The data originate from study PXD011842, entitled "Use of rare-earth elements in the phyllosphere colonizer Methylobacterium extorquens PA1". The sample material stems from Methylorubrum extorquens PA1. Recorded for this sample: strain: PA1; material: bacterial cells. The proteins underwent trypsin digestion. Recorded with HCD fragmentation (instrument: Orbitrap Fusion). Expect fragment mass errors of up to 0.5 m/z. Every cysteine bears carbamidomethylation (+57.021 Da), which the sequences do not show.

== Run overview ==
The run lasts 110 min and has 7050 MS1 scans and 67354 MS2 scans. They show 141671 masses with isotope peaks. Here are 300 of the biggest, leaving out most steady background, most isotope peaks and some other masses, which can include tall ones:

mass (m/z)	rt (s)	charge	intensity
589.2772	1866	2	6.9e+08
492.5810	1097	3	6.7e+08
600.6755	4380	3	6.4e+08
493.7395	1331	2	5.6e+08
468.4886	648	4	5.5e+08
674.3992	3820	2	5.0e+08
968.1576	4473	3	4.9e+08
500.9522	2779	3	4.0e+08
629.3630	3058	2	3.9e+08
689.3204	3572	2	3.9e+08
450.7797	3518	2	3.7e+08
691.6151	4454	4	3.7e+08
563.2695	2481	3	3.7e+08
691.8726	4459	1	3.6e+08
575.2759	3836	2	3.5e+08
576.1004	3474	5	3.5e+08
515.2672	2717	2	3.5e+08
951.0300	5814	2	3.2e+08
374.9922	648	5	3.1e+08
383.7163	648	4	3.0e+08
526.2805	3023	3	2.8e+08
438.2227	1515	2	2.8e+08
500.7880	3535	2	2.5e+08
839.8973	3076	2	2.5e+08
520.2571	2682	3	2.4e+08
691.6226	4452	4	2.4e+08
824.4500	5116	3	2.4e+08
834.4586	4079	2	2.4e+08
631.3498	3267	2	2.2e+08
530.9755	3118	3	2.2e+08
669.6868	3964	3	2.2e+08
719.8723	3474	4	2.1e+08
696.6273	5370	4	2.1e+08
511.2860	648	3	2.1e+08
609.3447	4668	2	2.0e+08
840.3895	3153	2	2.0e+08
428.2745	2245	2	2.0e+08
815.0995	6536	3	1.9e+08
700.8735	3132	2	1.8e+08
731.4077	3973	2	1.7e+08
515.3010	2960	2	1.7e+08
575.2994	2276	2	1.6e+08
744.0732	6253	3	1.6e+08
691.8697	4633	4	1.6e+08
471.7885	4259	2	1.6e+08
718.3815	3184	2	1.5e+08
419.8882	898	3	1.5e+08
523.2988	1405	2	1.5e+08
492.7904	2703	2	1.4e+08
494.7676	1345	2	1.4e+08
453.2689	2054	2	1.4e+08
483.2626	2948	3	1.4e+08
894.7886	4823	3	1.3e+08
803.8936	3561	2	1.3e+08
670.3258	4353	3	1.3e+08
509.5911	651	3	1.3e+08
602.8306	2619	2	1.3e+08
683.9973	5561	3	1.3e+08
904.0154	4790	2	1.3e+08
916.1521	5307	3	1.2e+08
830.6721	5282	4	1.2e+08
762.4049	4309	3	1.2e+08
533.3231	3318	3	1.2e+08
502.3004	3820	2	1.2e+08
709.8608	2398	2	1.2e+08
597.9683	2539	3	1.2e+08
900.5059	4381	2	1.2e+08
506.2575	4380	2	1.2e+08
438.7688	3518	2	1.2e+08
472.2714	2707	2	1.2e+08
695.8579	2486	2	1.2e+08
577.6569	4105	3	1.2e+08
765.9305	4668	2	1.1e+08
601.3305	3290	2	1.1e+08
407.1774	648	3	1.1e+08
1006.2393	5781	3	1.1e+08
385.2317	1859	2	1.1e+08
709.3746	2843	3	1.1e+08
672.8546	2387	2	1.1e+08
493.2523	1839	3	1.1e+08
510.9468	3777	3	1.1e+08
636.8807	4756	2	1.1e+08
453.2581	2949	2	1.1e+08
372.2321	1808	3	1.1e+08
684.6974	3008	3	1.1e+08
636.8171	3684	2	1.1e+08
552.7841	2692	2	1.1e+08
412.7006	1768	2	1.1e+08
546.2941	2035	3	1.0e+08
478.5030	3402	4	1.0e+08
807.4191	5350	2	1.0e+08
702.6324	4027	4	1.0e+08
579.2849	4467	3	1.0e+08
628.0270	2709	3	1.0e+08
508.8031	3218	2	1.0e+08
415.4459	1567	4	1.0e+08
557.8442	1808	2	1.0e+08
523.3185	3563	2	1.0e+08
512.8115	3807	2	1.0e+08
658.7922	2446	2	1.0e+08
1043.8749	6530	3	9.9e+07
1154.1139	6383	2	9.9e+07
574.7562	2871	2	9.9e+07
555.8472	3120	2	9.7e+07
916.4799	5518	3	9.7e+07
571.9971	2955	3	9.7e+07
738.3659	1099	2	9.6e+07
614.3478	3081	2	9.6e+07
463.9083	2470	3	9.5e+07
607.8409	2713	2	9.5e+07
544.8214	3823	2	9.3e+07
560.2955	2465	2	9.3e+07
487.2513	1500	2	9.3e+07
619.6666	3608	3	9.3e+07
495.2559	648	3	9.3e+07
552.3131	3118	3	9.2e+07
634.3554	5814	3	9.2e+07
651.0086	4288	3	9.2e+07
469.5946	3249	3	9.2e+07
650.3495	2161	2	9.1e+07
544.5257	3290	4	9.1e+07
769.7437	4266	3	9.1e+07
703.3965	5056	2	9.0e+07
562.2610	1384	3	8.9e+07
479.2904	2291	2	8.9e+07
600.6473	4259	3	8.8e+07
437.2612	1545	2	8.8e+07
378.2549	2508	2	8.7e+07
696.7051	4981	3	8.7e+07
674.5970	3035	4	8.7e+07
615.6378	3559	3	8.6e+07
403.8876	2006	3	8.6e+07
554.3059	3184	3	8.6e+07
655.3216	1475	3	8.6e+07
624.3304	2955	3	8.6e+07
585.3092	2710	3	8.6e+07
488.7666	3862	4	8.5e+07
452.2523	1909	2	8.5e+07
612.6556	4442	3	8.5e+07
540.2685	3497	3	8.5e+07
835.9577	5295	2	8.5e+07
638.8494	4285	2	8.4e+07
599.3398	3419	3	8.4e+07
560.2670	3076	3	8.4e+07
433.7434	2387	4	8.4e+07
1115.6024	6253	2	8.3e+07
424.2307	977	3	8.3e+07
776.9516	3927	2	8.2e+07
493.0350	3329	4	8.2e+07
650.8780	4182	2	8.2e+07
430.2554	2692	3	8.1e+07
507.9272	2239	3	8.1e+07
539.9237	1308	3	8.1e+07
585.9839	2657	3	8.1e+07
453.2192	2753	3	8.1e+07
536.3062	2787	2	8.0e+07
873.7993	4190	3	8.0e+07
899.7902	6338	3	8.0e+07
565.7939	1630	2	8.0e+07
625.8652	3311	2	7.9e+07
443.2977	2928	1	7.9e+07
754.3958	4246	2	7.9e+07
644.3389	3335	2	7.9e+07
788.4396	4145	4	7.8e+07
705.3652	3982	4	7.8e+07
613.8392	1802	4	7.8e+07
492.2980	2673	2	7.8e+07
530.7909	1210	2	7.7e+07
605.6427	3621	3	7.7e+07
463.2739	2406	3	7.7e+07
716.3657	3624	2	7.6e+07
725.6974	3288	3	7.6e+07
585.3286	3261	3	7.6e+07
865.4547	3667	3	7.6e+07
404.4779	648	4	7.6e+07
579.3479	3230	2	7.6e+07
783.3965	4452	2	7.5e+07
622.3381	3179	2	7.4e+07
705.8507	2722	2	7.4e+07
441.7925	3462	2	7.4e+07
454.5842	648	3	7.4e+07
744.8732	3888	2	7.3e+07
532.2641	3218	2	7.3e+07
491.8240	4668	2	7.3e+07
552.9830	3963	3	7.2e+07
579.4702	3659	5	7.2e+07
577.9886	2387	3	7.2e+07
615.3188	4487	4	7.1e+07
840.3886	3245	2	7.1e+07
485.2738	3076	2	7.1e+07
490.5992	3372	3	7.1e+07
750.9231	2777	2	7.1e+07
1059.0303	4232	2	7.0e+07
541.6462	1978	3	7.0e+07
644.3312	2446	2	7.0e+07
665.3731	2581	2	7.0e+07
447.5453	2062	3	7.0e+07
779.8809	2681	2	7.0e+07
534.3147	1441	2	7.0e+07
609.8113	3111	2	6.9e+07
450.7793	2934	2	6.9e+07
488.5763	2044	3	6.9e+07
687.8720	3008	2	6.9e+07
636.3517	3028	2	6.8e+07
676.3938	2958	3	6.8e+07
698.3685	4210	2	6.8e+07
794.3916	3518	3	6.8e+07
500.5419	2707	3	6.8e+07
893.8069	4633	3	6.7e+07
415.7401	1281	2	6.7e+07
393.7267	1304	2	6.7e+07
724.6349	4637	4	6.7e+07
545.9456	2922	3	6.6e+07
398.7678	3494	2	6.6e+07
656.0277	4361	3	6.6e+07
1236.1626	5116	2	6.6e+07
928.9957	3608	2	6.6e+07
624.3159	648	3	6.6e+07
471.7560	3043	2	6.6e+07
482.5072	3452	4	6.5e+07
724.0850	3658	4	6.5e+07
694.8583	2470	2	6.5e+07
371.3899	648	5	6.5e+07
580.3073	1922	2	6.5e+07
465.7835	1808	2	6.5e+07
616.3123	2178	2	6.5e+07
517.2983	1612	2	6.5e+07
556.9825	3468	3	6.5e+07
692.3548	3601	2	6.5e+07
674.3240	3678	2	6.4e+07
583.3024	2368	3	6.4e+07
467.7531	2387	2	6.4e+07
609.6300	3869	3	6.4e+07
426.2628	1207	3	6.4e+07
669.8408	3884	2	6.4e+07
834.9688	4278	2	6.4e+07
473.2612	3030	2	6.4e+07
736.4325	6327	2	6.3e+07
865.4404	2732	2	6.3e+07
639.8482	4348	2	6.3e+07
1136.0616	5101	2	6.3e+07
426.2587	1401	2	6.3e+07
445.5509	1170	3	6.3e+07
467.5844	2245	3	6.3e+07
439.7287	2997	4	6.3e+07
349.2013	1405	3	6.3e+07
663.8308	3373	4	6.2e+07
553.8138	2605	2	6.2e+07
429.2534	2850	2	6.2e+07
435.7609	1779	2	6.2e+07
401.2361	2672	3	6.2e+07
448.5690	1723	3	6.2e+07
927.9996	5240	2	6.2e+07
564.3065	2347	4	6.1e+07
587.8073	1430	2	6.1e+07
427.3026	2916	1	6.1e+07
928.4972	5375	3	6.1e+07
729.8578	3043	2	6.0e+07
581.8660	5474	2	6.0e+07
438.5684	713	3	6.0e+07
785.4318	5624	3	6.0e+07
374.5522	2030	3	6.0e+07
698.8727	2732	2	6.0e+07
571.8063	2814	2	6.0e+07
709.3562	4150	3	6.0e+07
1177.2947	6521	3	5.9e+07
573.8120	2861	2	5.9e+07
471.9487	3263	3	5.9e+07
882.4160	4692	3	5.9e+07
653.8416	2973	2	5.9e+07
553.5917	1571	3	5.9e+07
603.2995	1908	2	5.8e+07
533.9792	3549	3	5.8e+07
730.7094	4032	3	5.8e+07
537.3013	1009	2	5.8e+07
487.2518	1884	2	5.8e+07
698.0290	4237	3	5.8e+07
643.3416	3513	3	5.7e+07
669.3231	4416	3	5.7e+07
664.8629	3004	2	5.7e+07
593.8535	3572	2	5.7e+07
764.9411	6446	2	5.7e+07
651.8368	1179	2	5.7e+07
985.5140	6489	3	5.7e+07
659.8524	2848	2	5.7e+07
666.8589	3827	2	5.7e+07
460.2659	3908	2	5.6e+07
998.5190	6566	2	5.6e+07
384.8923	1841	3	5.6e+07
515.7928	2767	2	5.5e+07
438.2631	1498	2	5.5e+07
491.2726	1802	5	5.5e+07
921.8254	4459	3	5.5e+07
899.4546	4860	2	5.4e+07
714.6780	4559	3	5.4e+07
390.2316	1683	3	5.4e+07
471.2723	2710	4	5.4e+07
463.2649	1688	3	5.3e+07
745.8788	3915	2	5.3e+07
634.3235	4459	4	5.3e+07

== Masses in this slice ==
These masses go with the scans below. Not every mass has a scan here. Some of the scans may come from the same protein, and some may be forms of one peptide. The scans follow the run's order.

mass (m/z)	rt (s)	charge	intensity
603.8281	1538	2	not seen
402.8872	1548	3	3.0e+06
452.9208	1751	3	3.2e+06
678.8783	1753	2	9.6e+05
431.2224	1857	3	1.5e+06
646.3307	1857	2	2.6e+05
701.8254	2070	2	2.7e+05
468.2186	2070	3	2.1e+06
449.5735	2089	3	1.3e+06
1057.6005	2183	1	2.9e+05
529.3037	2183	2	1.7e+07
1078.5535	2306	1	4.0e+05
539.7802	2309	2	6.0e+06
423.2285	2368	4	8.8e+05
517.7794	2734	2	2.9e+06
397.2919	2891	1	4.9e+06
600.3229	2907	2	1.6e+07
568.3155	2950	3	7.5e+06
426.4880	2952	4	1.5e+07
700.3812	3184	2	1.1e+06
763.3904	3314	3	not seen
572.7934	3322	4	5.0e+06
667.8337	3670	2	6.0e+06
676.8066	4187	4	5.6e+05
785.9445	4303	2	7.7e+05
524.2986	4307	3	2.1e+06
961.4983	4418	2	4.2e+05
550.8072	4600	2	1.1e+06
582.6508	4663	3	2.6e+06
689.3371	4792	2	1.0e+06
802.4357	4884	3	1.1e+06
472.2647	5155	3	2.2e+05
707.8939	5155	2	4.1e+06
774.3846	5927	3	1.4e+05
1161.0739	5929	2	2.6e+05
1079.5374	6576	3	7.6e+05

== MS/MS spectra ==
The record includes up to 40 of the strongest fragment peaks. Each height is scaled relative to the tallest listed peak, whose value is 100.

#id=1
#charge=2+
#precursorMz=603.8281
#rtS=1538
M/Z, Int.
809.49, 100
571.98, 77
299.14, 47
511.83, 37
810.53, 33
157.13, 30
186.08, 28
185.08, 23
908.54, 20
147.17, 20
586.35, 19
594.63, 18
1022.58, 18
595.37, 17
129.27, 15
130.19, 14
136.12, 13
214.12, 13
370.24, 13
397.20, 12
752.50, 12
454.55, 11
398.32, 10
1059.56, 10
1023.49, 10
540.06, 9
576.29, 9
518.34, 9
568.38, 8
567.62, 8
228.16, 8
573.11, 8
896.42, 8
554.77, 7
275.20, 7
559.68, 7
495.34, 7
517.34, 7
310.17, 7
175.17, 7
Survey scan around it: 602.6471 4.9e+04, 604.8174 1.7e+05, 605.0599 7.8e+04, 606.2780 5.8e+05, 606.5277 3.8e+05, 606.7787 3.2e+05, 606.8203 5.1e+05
Putative IDs: {"ALNVGFSGGEKK": 0.99}
From: Fe-S cluster assembly ATPase SufC (sufC, A0A1S1P444, Methylorubrum extorquens)
Explained peaks:
147.17,y1
157.13,a2
185.08,b2
275.20,y2
299.14,b3
370.24,a4
398.32,b4
511.83,y10^2
518.34,y5
568.38,y11^2
752.50,y7
809.49,y8
810.53,y8 iso1
908.54,y9
1022.58,y10
1023.49,y10 iso1

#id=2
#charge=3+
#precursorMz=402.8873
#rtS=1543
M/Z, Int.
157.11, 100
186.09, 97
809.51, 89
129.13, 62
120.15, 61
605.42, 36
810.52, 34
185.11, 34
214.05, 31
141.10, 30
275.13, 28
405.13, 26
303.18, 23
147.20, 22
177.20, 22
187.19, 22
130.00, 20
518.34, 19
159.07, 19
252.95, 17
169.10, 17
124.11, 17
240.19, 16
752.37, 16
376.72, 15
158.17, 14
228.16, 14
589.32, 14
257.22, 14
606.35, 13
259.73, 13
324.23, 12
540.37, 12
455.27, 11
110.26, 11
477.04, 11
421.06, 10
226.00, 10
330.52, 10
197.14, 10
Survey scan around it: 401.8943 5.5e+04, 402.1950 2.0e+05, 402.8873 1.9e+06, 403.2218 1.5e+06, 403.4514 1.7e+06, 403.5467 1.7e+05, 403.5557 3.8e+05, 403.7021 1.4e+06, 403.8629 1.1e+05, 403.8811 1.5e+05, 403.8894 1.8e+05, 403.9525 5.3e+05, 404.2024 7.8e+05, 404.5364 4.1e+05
The same neutral mass as scan 1, at another charge and at about the same time. Shared peaks include scan 1's b2, y1, y2, y5, y7 and y8.
Putative IDs: {"ALNVGFSGGEKK": 0.99}
From: Fe-S cluster assembly ATPase SufC (sufC, A0A1S1P444, Methylorubrum extorquens)
Explained peaks:
120.15,immonium F
129.13,y1-H2O
147.20,y1
157.11,a2
185.11,b2
257.22,y2-H2O
259.73,y5^2
275.13,y2
303.18,y6^2
376.72,y7^2
405.13,y8^2
455.27,b5
518.34,y5
605.42,y6
606.35,y6 iso1
752.37,y7
809.51,y8
810.52,y8 iso1

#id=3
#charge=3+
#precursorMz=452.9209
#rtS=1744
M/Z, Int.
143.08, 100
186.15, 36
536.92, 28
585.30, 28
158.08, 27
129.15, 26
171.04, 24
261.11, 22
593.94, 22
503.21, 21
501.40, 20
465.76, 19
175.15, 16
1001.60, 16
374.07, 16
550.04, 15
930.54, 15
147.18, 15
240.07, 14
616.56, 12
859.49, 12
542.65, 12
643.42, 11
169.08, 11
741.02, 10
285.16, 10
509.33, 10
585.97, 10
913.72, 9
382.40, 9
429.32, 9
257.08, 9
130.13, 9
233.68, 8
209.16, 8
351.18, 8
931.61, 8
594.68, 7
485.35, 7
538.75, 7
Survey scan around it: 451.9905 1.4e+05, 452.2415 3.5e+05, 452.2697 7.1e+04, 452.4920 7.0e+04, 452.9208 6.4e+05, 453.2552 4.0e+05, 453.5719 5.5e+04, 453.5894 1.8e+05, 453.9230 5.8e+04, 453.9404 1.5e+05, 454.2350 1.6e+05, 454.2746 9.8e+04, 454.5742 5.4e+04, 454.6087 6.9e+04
Putative IDs: {"AVNAAADKLEINK": 0.99}
From: Fe-S cluster assembly ATPase SufC (sufC, A0A1S1P444, Methylorubrum extorquens)
Explained peaks:
129.15,y1-H2O
143.08,a2
147.18,y1
171.04,b2
257.08,a3
261.11,y2
285.16,b3
374.07,y3
429.32,y12^3
465.76,y8^2
485.35,y4-H2O
501.40,y9^2
503.21,y4
536.92,y10^2
593.94,y11^2
616.56,y5
643.42,y12^2
859.49,y7
930.54,y8
931.61,y8 iso1
1001.60,y9

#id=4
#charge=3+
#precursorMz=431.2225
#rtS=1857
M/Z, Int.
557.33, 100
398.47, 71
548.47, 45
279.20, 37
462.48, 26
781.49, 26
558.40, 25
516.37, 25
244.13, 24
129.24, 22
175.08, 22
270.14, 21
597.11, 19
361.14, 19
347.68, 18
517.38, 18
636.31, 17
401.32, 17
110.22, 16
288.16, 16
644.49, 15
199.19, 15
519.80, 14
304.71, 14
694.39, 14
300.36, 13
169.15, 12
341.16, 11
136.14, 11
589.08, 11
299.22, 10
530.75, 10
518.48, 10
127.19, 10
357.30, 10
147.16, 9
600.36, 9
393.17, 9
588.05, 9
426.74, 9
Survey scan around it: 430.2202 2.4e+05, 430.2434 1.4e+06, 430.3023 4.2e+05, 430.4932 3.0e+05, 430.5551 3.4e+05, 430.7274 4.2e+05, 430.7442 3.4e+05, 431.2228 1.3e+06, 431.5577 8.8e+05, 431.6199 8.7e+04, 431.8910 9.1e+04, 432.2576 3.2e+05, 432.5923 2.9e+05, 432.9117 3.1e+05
Putative IDs: {"VPGDAASHPVWR": 0.99}
From: Dihydroorotase (BK022_21400, A0A1S1NWN6, Methylorubrum extorquens)
Explained peaks:
110.22,immonium H
169.15,a2
175.08,y1
279.20,y4^2
347.68,y5^2
361.14,y2
398.47,y11^3
426.74,y7^2
462.48,y8^2
519.80,y9^2
548.47,y10^2
557.33,y4
558.40,y4 iso1
597.11,y11^2
694.39,y5
781.49,y6

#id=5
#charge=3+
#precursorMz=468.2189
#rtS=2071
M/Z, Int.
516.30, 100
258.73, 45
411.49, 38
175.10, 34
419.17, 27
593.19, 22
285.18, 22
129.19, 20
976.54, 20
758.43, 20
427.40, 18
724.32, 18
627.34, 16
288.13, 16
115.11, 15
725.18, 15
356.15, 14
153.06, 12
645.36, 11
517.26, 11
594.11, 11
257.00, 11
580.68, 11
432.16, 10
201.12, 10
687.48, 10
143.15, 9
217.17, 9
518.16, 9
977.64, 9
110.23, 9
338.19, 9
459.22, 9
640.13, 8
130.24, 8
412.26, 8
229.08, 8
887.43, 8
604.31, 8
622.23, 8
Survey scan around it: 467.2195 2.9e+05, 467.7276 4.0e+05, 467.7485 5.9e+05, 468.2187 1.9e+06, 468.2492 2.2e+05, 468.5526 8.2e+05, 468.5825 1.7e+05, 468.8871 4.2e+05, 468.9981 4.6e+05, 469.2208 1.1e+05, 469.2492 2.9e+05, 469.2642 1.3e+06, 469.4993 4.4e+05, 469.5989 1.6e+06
Putative IDs: {"AAFHSEDEPMLR": 0.99}
From: Dihydroorotase (BK022_21400, A0A1S1NWN6, Methylorubrum extorquens)
Explained peaks:
110.23,immonium H
115.11,a2
143.15,b2
175.10,y1
258.73,y4^2
288.13,y2
419.17,y3
427.40,b4
516.30,y4
517.26,y4 iso1
627.34,y5-H2O
645.36,y5
758.43,b7
887.43,b8
976.54,y8
977.64,y8 iso1

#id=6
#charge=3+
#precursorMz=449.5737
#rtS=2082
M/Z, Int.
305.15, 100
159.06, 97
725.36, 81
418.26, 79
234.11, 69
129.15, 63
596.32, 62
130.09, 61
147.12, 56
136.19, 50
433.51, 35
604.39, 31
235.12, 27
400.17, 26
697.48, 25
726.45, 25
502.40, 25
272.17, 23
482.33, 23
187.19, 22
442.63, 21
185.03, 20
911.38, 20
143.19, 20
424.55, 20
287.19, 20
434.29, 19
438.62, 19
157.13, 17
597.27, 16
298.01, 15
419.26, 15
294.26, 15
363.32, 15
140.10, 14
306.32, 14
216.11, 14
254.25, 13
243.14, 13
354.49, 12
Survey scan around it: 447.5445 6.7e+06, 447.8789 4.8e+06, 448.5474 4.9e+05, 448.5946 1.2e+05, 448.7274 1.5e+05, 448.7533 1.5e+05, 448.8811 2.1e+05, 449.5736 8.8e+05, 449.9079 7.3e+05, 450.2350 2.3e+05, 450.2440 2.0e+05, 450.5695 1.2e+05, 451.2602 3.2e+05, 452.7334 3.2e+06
Putative IDs: {"ETIRNEWIASK": 0.99}
From: Dihydroorotase (BK022_21400, A0A1S1NWN6, Methylorubrum extorquens)
Explained peaks:
129.15,y1-H2O
147.12,y1
159.06,immonium W
216.11,y2-H2O
234.11,y2
287.19,y3-H2O
305.15,y3
363.32,b6-H2O^2
418.26,y4
419.26,y4 iso1
424.55,y7^2
482.33,b4-H2O
502.40,y8^2
596.32,b5-H2O
597.27,b5-H2O iso1
604.39,y5
725.36,b6-H2O
726.45,b6-H2O iso1

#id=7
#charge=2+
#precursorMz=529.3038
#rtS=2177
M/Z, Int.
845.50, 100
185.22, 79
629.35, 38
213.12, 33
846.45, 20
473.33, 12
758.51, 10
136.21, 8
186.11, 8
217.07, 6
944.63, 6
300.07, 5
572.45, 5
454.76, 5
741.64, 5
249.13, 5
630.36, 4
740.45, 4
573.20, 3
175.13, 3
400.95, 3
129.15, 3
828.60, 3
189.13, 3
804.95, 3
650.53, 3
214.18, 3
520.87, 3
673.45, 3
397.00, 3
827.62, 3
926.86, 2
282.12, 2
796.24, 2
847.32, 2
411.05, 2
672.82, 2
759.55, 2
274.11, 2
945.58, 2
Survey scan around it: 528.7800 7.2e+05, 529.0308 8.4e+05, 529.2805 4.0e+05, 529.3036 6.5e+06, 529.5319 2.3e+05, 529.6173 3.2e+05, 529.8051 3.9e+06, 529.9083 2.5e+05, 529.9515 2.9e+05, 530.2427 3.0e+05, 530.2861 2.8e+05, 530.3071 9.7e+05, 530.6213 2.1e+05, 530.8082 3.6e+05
Putative IDs: {"IVSEGVNALR": 0.99}
From: Fe-S cluster assembly ATPase SufC (sufC, A0A1S1P444, Methylorubrum extorquens)
Explained peaks:
175.13,y1
185.22,a2
213.12,b2
282.12,b3-H2O
300.07,b3
473.33,y4
572.45,y5
629.35,y6
630.36,y6 iso1
740.45,y7-H2O
758.51,y7
759.55,y7 iso1
827.62,y8-H2O
828.60,y8-NH3
845.50,y8
846.45,y8 iso1
944.63,y9
945.58,y9 iso1

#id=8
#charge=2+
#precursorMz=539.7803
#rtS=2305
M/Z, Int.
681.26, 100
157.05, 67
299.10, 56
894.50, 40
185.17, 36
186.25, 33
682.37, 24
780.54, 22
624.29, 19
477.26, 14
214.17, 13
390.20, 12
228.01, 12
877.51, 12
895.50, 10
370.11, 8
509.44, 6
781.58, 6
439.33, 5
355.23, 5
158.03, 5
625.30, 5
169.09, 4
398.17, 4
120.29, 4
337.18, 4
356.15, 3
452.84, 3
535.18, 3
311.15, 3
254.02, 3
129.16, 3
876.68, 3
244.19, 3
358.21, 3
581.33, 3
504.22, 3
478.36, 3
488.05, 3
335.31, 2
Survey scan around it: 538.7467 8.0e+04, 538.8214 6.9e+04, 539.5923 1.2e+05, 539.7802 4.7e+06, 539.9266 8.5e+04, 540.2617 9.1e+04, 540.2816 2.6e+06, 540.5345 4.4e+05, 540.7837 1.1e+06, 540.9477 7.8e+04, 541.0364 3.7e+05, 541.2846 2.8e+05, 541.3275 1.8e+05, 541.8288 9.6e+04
Relative to scan 2, the neutral mass is about 128.09 Da lighter. Recurring here: that scan's b2. Moved by the same mass: that scan's y5 to 390.20 (y4 here), y6 to 477.26 (y5 here), y7 to 624.29 (y6 here), y8 to 681.26 (y7 here).
Putative IDs: {"ALNVGFSGGEK": 0.99}
From: Fe-S cluster assembly ATPase SufC (sufC, A0A1S1P444, Methylorubrum extorquens)
Explained peaks:
129.16,y1-H2O
157.05,a2
185.17,b2
299.10,b3
370.11,a4
390.20,y4
398.17,b4
477.26,y5
478.36,y5 iso1
504.22,y10^2
624.29,y6
625.30,y6 iso1
681.26,y7
682.37,y7 iso1
780.54,y8
781.58,y8 iso1
877.51,y9-NH3
894.50,y9
895.50,y9 iso1

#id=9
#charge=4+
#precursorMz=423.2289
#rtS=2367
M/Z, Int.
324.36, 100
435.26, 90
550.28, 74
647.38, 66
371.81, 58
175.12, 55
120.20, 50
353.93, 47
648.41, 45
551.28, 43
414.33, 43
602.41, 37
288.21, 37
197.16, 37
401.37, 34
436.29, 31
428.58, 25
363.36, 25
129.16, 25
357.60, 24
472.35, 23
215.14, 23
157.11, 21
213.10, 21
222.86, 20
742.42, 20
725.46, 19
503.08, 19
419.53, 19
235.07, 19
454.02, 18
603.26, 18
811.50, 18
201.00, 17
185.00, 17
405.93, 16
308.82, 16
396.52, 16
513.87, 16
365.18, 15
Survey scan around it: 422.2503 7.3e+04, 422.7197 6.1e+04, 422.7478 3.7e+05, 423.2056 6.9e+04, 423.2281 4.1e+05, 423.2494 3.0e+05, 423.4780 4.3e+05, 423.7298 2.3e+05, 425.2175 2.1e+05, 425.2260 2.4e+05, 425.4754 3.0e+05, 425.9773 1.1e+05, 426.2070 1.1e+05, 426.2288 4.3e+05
Putative IDs: {"KARGEAELSTPDFIR": 0.99}
From: Fe-S cluster assembly ATPase SufC (sufC, A0A1S1P444, Methylorubrum extorquens)
Explained peaks:
120.20,immonium F
157.11,y1-H2O
175.12,y1
288.21,y2
324.36,y5^2
371.81,b7^2
419.53,b12^3 or b8-H2O^2
428.58,b8^2
435.26,y3
436.29,y3 iso1
550.28,y4
647.38,y5
742.42,b7

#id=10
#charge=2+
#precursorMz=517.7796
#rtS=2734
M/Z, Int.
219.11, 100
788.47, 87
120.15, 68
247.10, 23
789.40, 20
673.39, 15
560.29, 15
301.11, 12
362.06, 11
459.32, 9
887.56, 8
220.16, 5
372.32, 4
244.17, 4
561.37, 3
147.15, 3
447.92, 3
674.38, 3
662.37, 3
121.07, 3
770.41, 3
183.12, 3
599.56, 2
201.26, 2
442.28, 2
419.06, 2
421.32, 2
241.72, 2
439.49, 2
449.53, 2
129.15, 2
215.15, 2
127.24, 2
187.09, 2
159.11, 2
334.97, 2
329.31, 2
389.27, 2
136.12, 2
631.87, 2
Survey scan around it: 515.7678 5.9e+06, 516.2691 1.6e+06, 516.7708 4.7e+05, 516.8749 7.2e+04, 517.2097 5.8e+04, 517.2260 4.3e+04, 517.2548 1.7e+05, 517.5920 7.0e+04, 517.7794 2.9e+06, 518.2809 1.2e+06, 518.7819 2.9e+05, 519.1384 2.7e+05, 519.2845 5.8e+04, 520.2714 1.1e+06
Putative IDs: {"FVDLTSAGPK": 0.99}
From: Dihydroorotase (BK022_21400, A0A1S1NWN6, Methylorubrum extorquens)
Explained peaks:
147.15,y1
219.11,a2
244.17,y2
247.10,b2
301.11,y3
362.06,b3
372.32,y4
442.28,y5-NH3
459.32,y5
560.29,y6
561.37,y6 iso1
673.39,y7
674.38,y7 iso1
770.41,y8-H2O
788.47,y8
789.40,y8 iso1
887.56,y9

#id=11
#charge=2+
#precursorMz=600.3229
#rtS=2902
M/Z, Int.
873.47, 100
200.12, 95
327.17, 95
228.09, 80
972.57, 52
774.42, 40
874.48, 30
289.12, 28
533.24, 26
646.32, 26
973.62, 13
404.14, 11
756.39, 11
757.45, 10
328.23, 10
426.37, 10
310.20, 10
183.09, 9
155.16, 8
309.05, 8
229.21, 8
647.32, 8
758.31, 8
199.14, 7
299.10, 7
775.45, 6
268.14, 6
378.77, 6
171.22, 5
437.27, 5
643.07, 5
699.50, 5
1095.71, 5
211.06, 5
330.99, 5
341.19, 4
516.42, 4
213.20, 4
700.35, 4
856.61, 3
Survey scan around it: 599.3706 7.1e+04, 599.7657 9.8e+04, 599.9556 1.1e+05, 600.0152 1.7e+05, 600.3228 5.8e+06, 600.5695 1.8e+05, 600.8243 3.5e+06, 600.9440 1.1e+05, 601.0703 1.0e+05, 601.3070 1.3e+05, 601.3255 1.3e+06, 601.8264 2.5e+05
Putative IDs: {"NLVVQIEDNR": 0.99}
From: Fe-S cluster assembly ATPase SufC (sufC, A0A1S1P444, Methylorubrum extorquens)
Explained peaks:
200.12,a2
211.06,b2-NH3
228.09,b2
289.12,y2
299.10,a3
309.05,b3-H2O
310.20,b3-NH3
327.17,b3
378.77,y6-H2O^2
404.14,y3
426.37,b4
437.27,y7^2
533.24,y4
646.32,y5
647.32,y5 iso1
756.39,y6-H2O
774.42,y6
775.45,y6 iso1
873.47,y7
874.48,y7 iso1
972.57,y8
973.62,y8 iso1

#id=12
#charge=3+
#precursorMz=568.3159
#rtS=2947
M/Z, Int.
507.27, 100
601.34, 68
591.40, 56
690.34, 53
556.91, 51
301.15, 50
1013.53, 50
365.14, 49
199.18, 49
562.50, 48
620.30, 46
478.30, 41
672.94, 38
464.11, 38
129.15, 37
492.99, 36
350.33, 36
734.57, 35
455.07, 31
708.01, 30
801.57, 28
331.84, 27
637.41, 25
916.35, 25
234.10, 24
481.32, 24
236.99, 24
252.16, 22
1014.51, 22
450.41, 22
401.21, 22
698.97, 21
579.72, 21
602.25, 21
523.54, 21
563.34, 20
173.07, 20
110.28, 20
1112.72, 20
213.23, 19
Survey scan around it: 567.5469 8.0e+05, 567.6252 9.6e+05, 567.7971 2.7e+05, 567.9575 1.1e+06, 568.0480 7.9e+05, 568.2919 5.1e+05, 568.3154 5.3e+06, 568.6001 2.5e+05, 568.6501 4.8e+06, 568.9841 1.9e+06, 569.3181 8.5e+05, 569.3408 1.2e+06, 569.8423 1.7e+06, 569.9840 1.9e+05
Putative IDs: {"LLNHIVPDTVHVMSK": 0.99}
From: Fe-S cluster assembly ATPase SufC (sufC, A0A1S1P444, Methylorubrum extorquens)
Explained peaks:
129.15,y1-H2O
199.18,a2
234.10,y2
301.15,y5^2
365.14,y3
401.21,y7^2
455.07,y12^3
464.11,y4
478.30,b4
492.99,y13^3
507.27,y9^2
556.91,y10^2
562.50,parent-H2O^3
591.40,b5
601.34,y5
602.25,y5 iso1
620.30,b11^2
690.34,b6
916.35,y8
1013.53,y9
1014.51,y9 iso1
1112.72,y10

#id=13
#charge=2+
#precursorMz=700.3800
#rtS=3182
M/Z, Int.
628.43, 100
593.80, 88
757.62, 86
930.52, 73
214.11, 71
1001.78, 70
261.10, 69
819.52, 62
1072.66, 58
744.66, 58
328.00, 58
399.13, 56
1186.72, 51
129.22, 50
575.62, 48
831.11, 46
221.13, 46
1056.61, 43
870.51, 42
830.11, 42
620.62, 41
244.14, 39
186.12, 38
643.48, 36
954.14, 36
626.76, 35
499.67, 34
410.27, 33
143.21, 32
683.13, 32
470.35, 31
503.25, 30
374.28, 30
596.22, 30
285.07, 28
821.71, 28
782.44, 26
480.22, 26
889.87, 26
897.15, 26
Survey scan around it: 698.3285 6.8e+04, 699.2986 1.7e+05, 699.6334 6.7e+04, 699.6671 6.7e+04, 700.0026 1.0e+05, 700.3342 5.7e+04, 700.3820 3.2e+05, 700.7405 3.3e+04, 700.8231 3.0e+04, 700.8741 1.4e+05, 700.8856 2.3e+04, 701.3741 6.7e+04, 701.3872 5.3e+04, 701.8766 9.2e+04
Relative to scan 3, the neutral mass is about 43.00 Da heavier. Shared peaks include that scan's y2, y3, y4, y8, y9, y11^2 and y12^2. Shifted by that mass: scan 3's b2 to 214.11, b3 to 328.00.
Putative IDs: {"[Carbamyl]-AVNAAADKLEINK": 0.90}
From: Fe-S cluster assembly ATPase SufC (sufC, A0A1S1P444, Methylorubrum extorquens)
Explained peaks:
186.12,a2
214.11,b2
261.10,y2
328.00,b3
374.28,y3
399.13,b4
470.35,b5
503.25,y4
593.80,y11^2
643.48,y12^2
744.66,y6
897.15,b9
930.52,y8
1001.78,y9
1072.66,y10
1186.72,y11

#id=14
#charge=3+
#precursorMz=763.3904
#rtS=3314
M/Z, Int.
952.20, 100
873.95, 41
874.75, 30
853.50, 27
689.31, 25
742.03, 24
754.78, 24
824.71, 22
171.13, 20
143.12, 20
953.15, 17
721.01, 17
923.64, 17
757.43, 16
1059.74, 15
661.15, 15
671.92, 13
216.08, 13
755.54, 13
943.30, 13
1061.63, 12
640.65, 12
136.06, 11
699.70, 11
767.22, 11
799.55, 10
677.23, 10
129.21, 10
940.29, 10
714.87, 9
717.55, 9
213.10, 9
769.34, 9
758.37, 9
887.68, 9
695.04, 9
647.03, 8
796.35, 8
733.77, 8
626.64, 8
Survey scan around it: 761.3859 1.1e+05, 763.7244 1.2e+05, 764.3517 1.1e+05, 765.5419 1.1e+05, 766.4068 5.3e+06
Putative IDs: {"GLSQGVVDVLGSDHAPHTLEEK": 0.90}
From: Dihydroorotase (BK022_21400, A0A1S1NWN6, Methylorubrum extorquens)
Explained peaks:
129.21,y1-H2O
143.12,a2
171.13,b2
661.15,y12^2
671.92,b20^3 or y19-H2O^3
714.87,b21^3
717.55,y13^2
767.22,y14^2 or b16^2
824.71,y15^2
853.50,y7
873.95,y16^2
923.64,y17^2
952.20,y18^2
1059.74,y20^2
1061.63,y9

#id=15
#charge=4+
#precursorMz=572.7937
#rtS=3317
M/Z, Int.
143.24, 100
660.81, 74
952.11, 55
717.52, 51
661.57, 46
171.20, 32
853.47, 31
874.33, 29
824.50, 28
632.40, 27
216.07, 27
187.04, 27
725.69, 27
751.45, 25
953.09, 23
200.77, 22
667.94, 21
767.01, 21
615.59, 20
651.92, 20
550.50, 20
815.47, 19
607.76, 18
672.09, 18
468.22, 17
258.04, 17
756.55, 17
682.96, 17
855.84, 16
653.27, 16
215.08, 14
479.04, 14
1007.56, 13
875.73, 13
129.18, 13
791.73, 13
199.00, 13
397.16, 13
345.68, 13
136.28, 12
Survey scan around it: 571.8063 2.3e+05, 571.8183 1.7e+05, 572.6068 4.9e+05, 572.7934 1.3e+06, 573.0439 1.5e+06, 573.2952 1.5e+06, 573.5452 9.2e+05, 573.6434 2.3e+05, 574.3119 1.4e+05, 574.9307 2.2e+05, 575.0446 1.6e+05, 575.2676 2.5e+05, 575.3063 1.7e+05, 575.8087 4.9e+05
Same neutral mass as scan 14, in a different charge state and at about the same time. The peaks in common include that scan's b2, y7, y12^2, y13^2, y15^2, y16^2 and y18^2.
Putative IDs: {"GLSQGVVDVLGSDHAPHTLEEK": 0.99}
From: Dihydroorotase (BK022_21400, A0A1S1NWN6, Methylorubrum extorquens)
Explained peaks:
129.18,y1-H2O
143.24,a2
171.20,b2
258.04,b3 or y2-H2O
632.40,y11^2
651.92,y12-H2O^2
660.81,y12^2
682.96,b14^2
717.52,y13^2
756.55,y6 or b8
767.01,y14^2 or b16^2
815.47,y15-H2O^2
824.50,y15^2
853.47,y7
874.33,y16^2
952.11,y18^2

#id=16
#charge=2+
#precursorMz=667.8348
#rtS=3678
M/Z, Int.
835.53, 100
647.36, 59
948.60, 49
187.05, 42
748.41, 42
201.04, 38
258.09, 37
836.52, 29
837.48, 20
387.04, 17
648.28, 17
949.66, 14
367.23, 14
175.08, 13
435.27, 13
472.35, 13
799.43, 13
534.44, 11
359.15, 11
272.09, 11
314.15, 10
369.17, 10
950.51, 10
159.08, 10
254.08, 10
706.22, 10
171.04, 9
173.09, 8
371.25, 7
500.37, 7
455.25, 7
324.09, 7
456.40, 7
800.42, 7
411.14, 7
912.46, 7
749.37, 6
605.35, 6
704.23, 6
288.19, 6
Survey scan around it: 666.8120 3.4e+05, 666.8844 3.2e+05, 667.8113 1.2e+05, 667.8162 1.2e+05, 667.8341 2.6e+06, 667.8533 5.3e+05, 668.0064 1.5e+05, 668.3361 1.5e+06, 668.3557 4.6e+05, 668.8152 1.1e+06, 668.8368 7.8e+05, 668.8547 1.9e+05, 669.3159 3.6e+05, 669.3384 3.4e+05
Relative to scan 9, this peptide measures about 355.23 Da lighter. The peaks in common include that scan's y1, y2, y3 and y5. Shifted by that mass: that scan's b7 to 387.04 (b4 here).
Putative IDs: {"GEAELSTPDFIR": 0.99}
From: Fe-S cluster assembly ATPase SufC (sufC, A0A1S1P444, Methylorubrum extorquens)
Explained peaks:
159.08,a2
175.08,y1
187.05,b2
258.09,b3
288.19,y2
359.15,a4
369.17,b4-H2O
387.04,b4
435.27,y3
500.37,b5
647.36,y5
648.28,y5 iso1
748.41,y6
749.37,y6 iso1
835.53,y7
836.52,y7 iso1
948.60,y8
949.66,y8 iso1

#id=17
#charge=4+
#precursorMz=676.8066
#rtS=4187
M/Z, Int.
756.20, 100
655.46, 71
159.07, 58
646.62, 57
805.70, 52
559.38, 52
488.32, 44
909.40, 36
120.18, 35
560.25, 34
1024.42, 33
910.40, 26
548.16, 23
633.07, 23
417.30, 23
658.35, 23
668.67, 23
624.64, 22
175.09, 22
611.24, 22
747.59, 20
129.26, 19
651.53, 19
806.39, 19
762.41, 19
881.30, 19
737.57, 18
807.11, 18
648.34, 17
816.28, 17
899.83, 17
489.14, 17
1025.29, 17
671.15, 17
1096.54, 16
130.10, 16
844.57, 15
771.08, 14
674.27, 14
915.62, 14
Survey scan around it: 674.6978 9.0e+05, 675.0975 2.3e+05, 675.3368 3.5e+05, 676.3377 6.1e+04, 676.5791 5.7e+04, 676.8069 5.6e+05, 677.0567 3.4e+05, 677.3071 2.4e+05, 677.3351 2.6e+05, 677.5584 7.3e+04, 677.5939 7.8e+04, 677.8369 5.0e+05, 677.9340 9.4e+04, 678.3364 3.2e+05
Putative IDs: {"MHCDFAFWVGGTHENAGEVAALER": 0.99}
From: Dihydroorotase (BK022_21400, A0A1S1NWN6, Methylorubrum extorquens)
Explained peaks:
120.18,immonium F
159.07,immonium W
175.09,y1
417.30,y3
488.32,y4
489.14,y4 iso1
548.16,b8^2
559.38,y5
648.34,y12^2
658.35,y6
756.20,y15^2
762.41,b6
805.70,y16^2
844.57,y8
909.40,b7
910.40,b7 iso1
915.62,y9

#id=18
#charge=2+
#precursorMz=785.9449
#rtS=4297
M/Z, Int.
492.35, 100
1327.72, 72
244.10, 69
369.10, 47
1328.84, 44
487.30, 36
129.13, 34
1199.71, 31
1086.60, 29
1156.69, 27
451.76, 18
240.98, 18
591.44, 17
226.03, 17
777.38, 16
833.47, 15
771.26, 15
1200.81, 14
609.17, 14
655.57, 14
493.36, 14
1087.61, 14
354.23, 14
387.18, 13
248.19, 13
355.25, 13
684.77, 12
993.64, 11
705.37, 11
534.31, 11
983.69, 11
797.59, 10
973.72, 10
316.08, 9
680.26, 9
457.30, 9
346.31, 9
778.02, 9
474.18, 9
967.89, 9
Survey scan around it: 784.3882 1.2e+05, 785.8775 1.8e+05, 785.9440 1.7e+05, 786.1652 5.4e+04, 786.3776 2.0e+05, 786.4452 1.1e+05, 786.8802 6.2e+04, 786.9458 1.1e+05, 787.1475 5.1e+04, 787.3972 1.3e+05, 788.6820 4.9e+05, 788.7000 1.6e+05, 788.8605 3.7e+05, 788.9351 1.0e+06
Putative IDs: {"RMEILQMALLQPK": 0.99}
From: Fe-S cluster assembly ATPase SufC (sufC, A0A1S1P444, Methylorubrum extorquens)
Explained peaks:
129.13,a1
244.10,y2
354.23,y3-H2O
451.76,b7^2
487.30,b8^2
1086.60,b9
1087.61,b9 iso1
1199.71,b10
1200.81,b10 iso1
1327.72,b11
1328.84,b11 iso1

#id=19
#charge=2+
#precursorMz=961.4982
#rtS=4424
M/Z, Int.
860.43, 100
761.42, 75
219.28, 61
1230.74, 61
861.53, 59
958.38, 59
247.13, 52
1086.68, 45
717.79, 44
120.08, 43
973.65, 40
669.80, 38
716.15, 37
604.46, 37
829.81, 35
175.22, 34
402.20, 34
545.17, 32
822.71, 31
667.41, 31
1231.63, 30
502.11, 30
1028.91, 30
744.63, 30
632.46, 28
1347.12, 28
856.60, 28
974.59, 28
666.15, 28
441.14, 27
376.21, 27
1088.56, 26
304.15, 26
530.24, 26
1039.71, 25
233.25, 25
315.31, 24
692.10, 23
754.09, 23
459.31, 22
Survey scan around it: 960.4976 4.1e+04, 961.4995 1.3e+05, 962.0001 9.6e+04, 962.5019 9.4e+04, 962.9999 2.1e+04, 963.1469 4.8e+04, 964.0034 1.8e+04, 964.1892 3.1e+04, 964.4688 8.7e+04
Putative IDs: {"VFIGSSTGSLLVEDDAGVR": 0.99}
From: Dihydroorotase (BK022_21400, A0A1S1NWN6, Methylorubrum extorquens)
Explained peaks:
120.08,immonium F
175.22,y1
219.28,a2
247.13,b2
402.20,y4
632.46,y6
761.42,y7
860.43,y8
861.53,y8 iso1
973.65,y9
974.59,y9 iso1
1086.68,y10
1230.74,y12
1231.63,y12 iso1

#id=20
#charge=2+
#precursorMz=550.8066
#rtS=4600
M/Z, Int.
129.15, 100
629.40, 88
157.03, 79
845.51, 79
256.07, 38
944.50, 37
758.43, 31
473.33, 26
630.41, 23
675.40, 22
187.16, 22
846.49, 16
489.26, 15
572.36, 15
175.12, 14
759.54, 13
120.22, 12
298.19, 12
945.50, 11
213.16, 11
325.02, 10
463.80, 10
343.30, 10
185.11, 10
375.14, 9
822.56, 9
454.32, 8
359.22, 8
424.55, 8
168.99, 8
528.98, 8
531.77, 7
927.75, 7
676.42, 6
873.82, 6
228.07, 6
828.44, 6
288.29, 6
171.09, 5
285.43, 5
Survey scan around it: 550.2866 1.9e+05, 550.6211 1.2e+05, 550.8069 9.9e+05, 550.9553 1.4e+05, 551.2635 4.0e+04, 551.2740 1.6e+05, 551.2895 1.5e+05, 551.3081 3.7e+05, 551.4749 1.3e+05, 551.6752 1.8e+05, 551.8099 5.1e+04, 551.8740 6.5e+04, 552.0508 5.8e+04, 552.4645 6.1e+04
Against scan 7, the neutral mass is about 43.01 Da heavier. The peaks in common include that scan's y1, y4, y5, y6, y7, y8 and y9. Shifted by that mass: scan 7's b2 to 256.07, b3 to 343.30.
Putative IDs: {"[Carbamyl]-IVSEGVNALR": 0.90}
From: Fe-S cluster assembly ATPase SufC (sufC, A0A1S1P444, Methylorubrum extorquens)
Explained peaks:
129.15,a1
157.03,b1
175.12,y1
228.07,a2
256.07,b2
288.29,y2
343.30,b3
359.22,y3
454.32,b4-H2O
473.33,y4
572.36,y5
629.40,y6
630.41,y6 iso1
758.43,y7
759.54,y7 iso1
828.44,y8-NH3
845.51,y8
846.49,y8 iso1
944.50,y9
945.50,y9 iso1

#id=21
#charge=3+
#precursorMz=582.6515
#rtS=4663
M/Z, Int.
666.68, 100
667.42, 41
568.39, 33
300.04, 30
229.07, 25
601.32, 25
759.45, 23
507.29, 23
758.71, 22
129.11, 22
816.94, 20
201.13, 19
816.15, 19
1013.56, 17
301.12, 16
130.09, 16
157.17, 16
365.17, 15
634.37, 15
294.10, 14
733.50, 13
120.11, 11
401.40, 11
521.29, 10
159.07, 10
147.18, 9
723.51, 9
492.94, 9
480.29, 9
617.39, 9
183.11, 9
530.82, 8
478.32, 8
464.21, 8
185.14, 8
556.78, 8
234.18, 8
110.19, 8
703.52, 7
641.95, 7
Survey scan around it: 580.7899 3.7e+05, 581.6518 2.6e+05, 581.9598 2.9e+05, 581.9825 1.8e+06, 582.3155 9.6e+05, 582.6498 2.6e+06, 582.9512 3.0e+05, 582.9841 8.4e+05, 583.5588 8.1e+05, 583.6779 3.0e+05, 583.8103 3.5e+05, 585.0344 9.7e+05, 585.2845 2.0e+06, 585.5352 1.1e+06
Compared with scan 12, the neutral mass is about 43.01 Da heavier. Shared peaks include scan 12's y3, y4, y5, y7^2, y9, y9^2, y10^2 and y13^3. Moved by the same mass, divided by the ion's charge: scan 12's b4 to 521.29, b5 to 634.37, b6 to 733.50, b11^2 to 641.95.
Putative IDs: {"[Carbamyl]-LLNHIVPDTVHVMSK": 0.70, "other": 0.30}
From: Fe-S cluster assembly ATPase SufC (sufC, A0A1S1P444, Methylorubrum extorquens), if the peptide is right
Explained peaks:
110.19,immonium H
129.11,a1 or y1-H2O
147.18,y1
157.17,b1
183.11,y3^2
234.18,y2
365.17,y3
401.40,y7^2
464.21,y4
492.94,y13^3
507.29,y9^2
521.29,b4
530.82,y14^3
556.78,y10^2
601.32,y5
617.39,b5-NH3
634.37,b5
641.95,b11^2
733.50,b6
1013.56,y9

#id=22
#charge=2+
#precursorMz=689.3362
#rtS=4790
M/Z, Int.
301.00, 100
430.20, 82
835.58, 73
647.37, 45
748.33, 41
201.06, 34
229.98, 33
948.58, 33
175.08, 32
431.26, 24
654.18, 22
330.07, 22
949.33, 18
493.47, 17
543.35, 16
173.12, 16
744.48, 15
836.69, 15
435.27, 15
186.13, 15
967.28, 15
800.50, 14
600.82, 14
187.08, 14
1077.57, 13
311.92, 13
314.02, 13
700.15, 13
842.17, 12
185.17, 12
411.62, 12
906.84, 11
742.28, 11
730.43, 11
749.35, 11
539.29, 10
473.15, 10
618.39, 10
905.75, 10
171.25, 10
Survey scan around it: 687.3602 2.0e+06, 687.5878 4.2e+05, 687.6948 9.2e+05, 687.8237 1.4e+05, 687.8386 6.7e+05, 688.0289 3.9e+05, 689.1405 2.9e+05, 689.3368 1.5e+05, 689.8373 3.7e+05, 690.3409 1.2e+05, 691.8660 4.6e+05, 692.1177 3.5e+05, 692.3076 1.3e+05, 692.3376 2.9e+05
Against scan 16, this peptide measures about 43.00 Da heavier. The peaks in common include scan 16's y1, y3, y5, y6, y7 and y8. Moved by the same mass: that scan's b2 to 229.98, b3 to 301.00, b4 to 430.20, b5 to 543.35.
Putative IDs: {"[Carbamyl]-GEAELSTPDFIR": 0.85, "other": 0.15}
From: Fe-S cluster assembly ATPase SufC (sufC, A0A1S1P444, Methylorubrum extorquens)
Explained peaks:
175.08,y1
229.98,b2
301.00,b3
430.20,b4
431.26,b4 iso1
435.27,y3
539.29,y9^2
543.35,b5
647.37,y5
730.43,y6-H2O
748.33,y6
749.35,y6 iso1
835.58,y7
836.69,y7 iso1
948.58,y8
1077.57,y9

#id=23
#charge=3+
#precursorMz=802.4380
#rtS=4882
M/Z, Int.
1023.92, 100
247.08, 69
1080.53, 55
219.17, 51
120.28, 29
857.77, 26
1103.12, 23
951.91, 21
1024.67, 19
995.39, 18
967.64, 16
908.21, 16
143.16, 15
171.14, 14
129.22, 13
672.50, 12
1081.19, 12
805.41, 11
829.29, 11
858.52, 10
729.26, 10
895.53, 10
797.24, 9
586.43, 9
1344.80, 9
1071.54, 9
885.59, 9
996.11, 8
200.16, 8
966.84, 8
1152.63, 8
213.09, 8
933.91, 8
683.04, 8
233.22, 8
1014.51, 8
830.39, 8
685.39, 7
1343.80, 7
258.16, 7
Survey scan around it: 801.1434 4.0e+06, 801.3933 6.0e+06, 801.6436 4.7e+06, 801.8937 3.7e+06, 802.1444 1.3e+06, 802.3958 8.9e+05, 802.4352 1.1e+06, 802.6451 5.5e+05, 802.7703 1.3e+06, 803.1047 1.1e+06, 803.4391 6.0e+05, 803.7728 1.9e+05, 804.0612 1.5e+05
Compared with scan 19, this peptide measures about 483.31 Da heavier. Shared peaks include scan 19's b2. Moved by the same mass: that scan's y4 to 885.59 (y8 here), y8 to 1343.80 (y12 here).
Putative IDs: {"VFIGSSTGSLLVEDDAGVREILK": 0.90}
From: Dihydroorotase (BK022_21400, A0A1S1NWN6, Methylorubrum extorquens)
Explained peaks:
120.28,immonium F
129.22,y1-H2O
219.17,a2
247.08,b2
672.50,y12^2
683.04,y20^3
729.26,y13^2
829.29,y15^2
857.77,y16^2
885.59,y8
908.21,y17^2
951.91,y18^2
995.39,y19^2
1014.51,y20-H2O^2
1023.92,y20^2
1071.54,y21-NH3^2 or y21-H2O^2
1080.53,y21^2
1343.80,y12

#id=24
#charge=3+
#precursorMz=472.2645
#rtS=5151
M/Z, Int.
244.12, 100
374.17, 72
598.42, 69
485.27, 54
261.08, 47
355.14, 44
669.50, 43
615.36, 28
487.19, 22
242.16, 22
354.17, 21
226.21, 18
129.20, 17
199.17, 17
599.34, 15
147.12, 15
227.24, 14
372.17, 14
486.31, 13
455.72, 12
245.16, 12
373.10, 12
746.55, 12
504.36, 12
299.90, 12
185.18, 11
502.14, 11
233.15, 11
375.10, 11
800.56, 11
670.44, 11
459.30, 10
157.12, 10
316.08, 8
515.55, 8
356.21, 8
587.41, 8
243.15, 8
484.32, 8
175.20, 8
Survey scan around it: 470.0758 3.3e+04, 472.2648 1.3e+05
Putative IDs: {"MEILQMALLQPK": 0.99}
From: Fe-S cluster assembly ATPase SufC (sufC, A0A1S1P444, Methylorubrum extorquens)
Explained peaks:
147.12,y1
226.21,y2-H2O
233.15,a2
244.12,y2
261.08,b2
299.90,y5^2
354.17,y3-H2O
372.17,y3
374.17,b3
375.10,b3 iso1
459.30,a4
485.27,y4
486.31,y4 iso1
487.19,b4
587.41,a5
598.42,y5
599.34,y5 iso1
615.36,b5
669.50,y6
670.44,y6 iso1
800.56,y7

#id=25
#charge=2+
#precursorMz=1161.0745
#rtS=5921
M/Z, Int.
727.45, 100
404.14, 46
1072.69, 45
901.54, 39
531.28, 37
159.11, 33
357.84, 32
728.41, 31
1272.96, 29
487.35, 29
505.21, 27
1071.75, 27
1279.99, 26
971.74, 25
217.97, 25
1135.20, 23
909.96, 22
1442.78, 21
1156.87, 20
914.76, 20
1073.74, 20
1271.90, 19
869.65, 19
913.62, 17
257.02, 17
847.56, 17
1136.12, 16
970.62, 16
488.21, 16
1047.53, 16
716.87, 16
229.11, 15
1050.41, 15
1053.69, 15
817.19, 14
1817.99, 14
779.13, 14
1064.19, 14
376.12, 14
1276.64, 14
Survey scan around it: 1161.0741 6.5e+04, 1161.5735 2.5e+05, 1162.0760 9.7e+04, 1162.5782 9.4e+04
Putative IDs: {"CGWTPYDGLTVTGWPVGTVVR": 0.99}
From: Dihydroorotase (BK022_21400, A0A1S1NWN6, Methylorubrum extorquens)
Explained peaks:
159.11,immonium W
217.97,b2
376.12,a3
404.14,b3
487.35,b4-H2O
505.21,b4
531.28,y5
727.45,y7
728.41,y7 iso1
779.13,y15^2
913.62,y8
970.62,y9
1050.41,b9
1053.69,y10-H2O
1071.75,y10
1271.90,y12

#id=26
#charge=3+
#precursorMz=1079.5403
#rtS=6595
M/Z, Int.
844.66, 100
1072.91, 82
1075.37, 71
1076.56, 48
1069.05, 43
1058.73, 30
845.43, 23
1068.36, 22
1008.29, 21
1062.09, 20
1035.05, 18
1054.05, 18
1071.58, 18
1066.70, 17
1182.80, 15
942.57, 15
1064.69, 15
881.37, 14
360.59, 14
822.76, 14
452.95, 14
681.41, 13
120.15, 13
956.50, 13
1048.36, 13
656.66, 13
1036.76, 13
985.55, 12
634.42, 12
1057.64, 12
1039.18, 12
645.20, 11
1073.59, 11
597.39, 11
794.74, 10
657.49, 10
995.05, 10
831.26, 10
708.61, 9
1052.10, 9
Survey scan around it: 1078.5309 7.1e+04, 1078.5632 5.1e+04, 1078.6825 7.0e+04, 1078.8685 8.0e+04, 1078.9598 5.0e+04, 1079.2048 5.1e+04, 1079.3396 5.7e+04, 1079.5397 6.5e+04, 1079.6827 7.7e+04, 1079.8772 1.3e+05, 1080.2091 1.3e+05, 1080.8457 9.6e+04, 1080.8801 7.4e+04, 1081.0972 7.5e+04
Putative IDs: none found

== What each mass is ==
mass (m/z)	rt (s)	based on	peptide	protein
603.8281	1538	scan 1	ALNVGFSGGEKK	sufC
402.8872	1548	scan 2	ALNVGFSGGEKK	sufC
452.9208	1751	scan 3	AVNAAADKLEINK	sufC
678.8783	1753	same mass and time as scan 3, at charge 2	AVNAAADKLEINK	sufC
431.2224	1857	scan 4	VPGDAASHPVWR	Dihydroorotase (A0A1S1NWN6)
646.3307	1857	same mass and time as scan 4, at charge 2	VPGDAASHPVWR	Dihydroorotase (A0A1S1NWN6)
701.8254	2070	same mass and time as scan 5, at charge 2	AAFHSEDEPMLR	Dihydroorotase (A0A1S1NWN6)
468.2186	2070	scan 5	AAFHSEDEPMLR	Dihydroorotase (A0A1S1NWN6)
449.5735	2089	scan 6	ETIRNEWIASK	Dihydroorotase (A0A1S1NWN6)
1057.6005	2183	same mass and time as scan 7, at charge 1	IVSEGVNALR	sufC
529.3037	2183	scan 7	IVSEGVNALR	sufC
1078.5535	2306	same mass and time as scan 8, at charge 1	ALNVGFSGGEK	sufC
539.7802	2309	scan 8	ALNVGFSGGEK	sufC
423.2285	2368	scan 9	KARGEAELSTPDFIR	sufC
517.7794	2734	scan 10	FVDLTSAGPK	Dihydroorotase (A0A1S1NWN6)
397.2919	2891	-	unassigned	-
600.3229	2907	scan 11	NLVVQIEDNR	sufC
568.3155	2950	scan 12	LLNHIVPDTVHVMSK	sufC
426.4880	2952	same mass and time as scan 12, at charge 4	LLNHIVPDTVHVMSK	sufC
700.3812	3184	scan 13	[Carbamyl]-AVNAAADKLEINK	sufC
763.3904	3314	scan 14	GLSQGVVDVLGSDHAPHTLEEK	Dihydroorotase (A0A1S1NWN6)
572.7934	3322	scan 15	GLSQGVVDVLGSDHAPHTLEEK	Dihydroorotase (A0A1S1NWN6)
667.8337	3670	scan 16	GEAELSTPDFIR	sufC
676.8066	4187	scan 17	MHCDFAFWVGGTHENAGEVAALER	Dihydroorotase (A0A1S1NWN6)
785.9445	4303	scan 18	RMEILQMALLQPK	sufC
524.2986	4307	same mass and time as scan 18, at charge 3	RMEILQMALLQPK	sufC
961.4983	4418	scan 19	VFIGSSTGSLLVEDDAGVR	Dihydroorotase (A0A1S1NWN6)
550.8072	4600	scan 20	[Carbamyl]-IVSEGVNALR	sufC
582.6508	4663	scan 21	[Carbamyl]-LLNHIVPDTVHVMSK (uncertain)	sufC, if the peptide is right
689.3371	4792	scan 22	[Carbamyl]-GEAELSTPDFIR	sufC
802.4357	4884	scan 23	VFIGSSTGSLLVEDDAGVREILK	Dihydroorotase (A0A1S1NWN6)
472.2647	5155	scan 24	MEILQMALLQPK	sufC
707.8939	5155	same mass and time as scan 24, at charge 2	MEILQMALLQPK	sufC
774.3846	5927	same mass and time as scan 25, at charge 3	CGWTPYDGLTVTGWPVGTVVR	Dihydroorotase (A0A1S1NWN6)
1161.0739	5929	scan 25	CGWTPYDGLTVTGWPVGTVVR	Dihydroorotase (A0A1S1NWN6)
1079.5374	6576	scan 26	unassigned	-

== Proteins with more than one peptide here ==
- Scans 1, 2, 3, 7, 8, 9, 11, 12, 13, 16, 18, 20, 22 and 24: 10 peptides of Fe-S cluster assembly ATPase SufC (sufC, A0A1S1P444, Methylorubrum extorquens). These scans cover residues 6-15, 108-135, 141-165, 183-192 and 207-221 of its 250 residues. Scan 21 may belong here too.
- Scans 4, 5, 6, 10, 14, 15, 17, 19, 23 and 25: 9 peptides of Dihydroorotase (BK022_21400, A0A1S1NWN6, Methylorubrum extorquens). These scans cover residues 118-141, 150-172, 178-189, 196-207, 293-314, 349-358 and 386-417 of its 445 residues.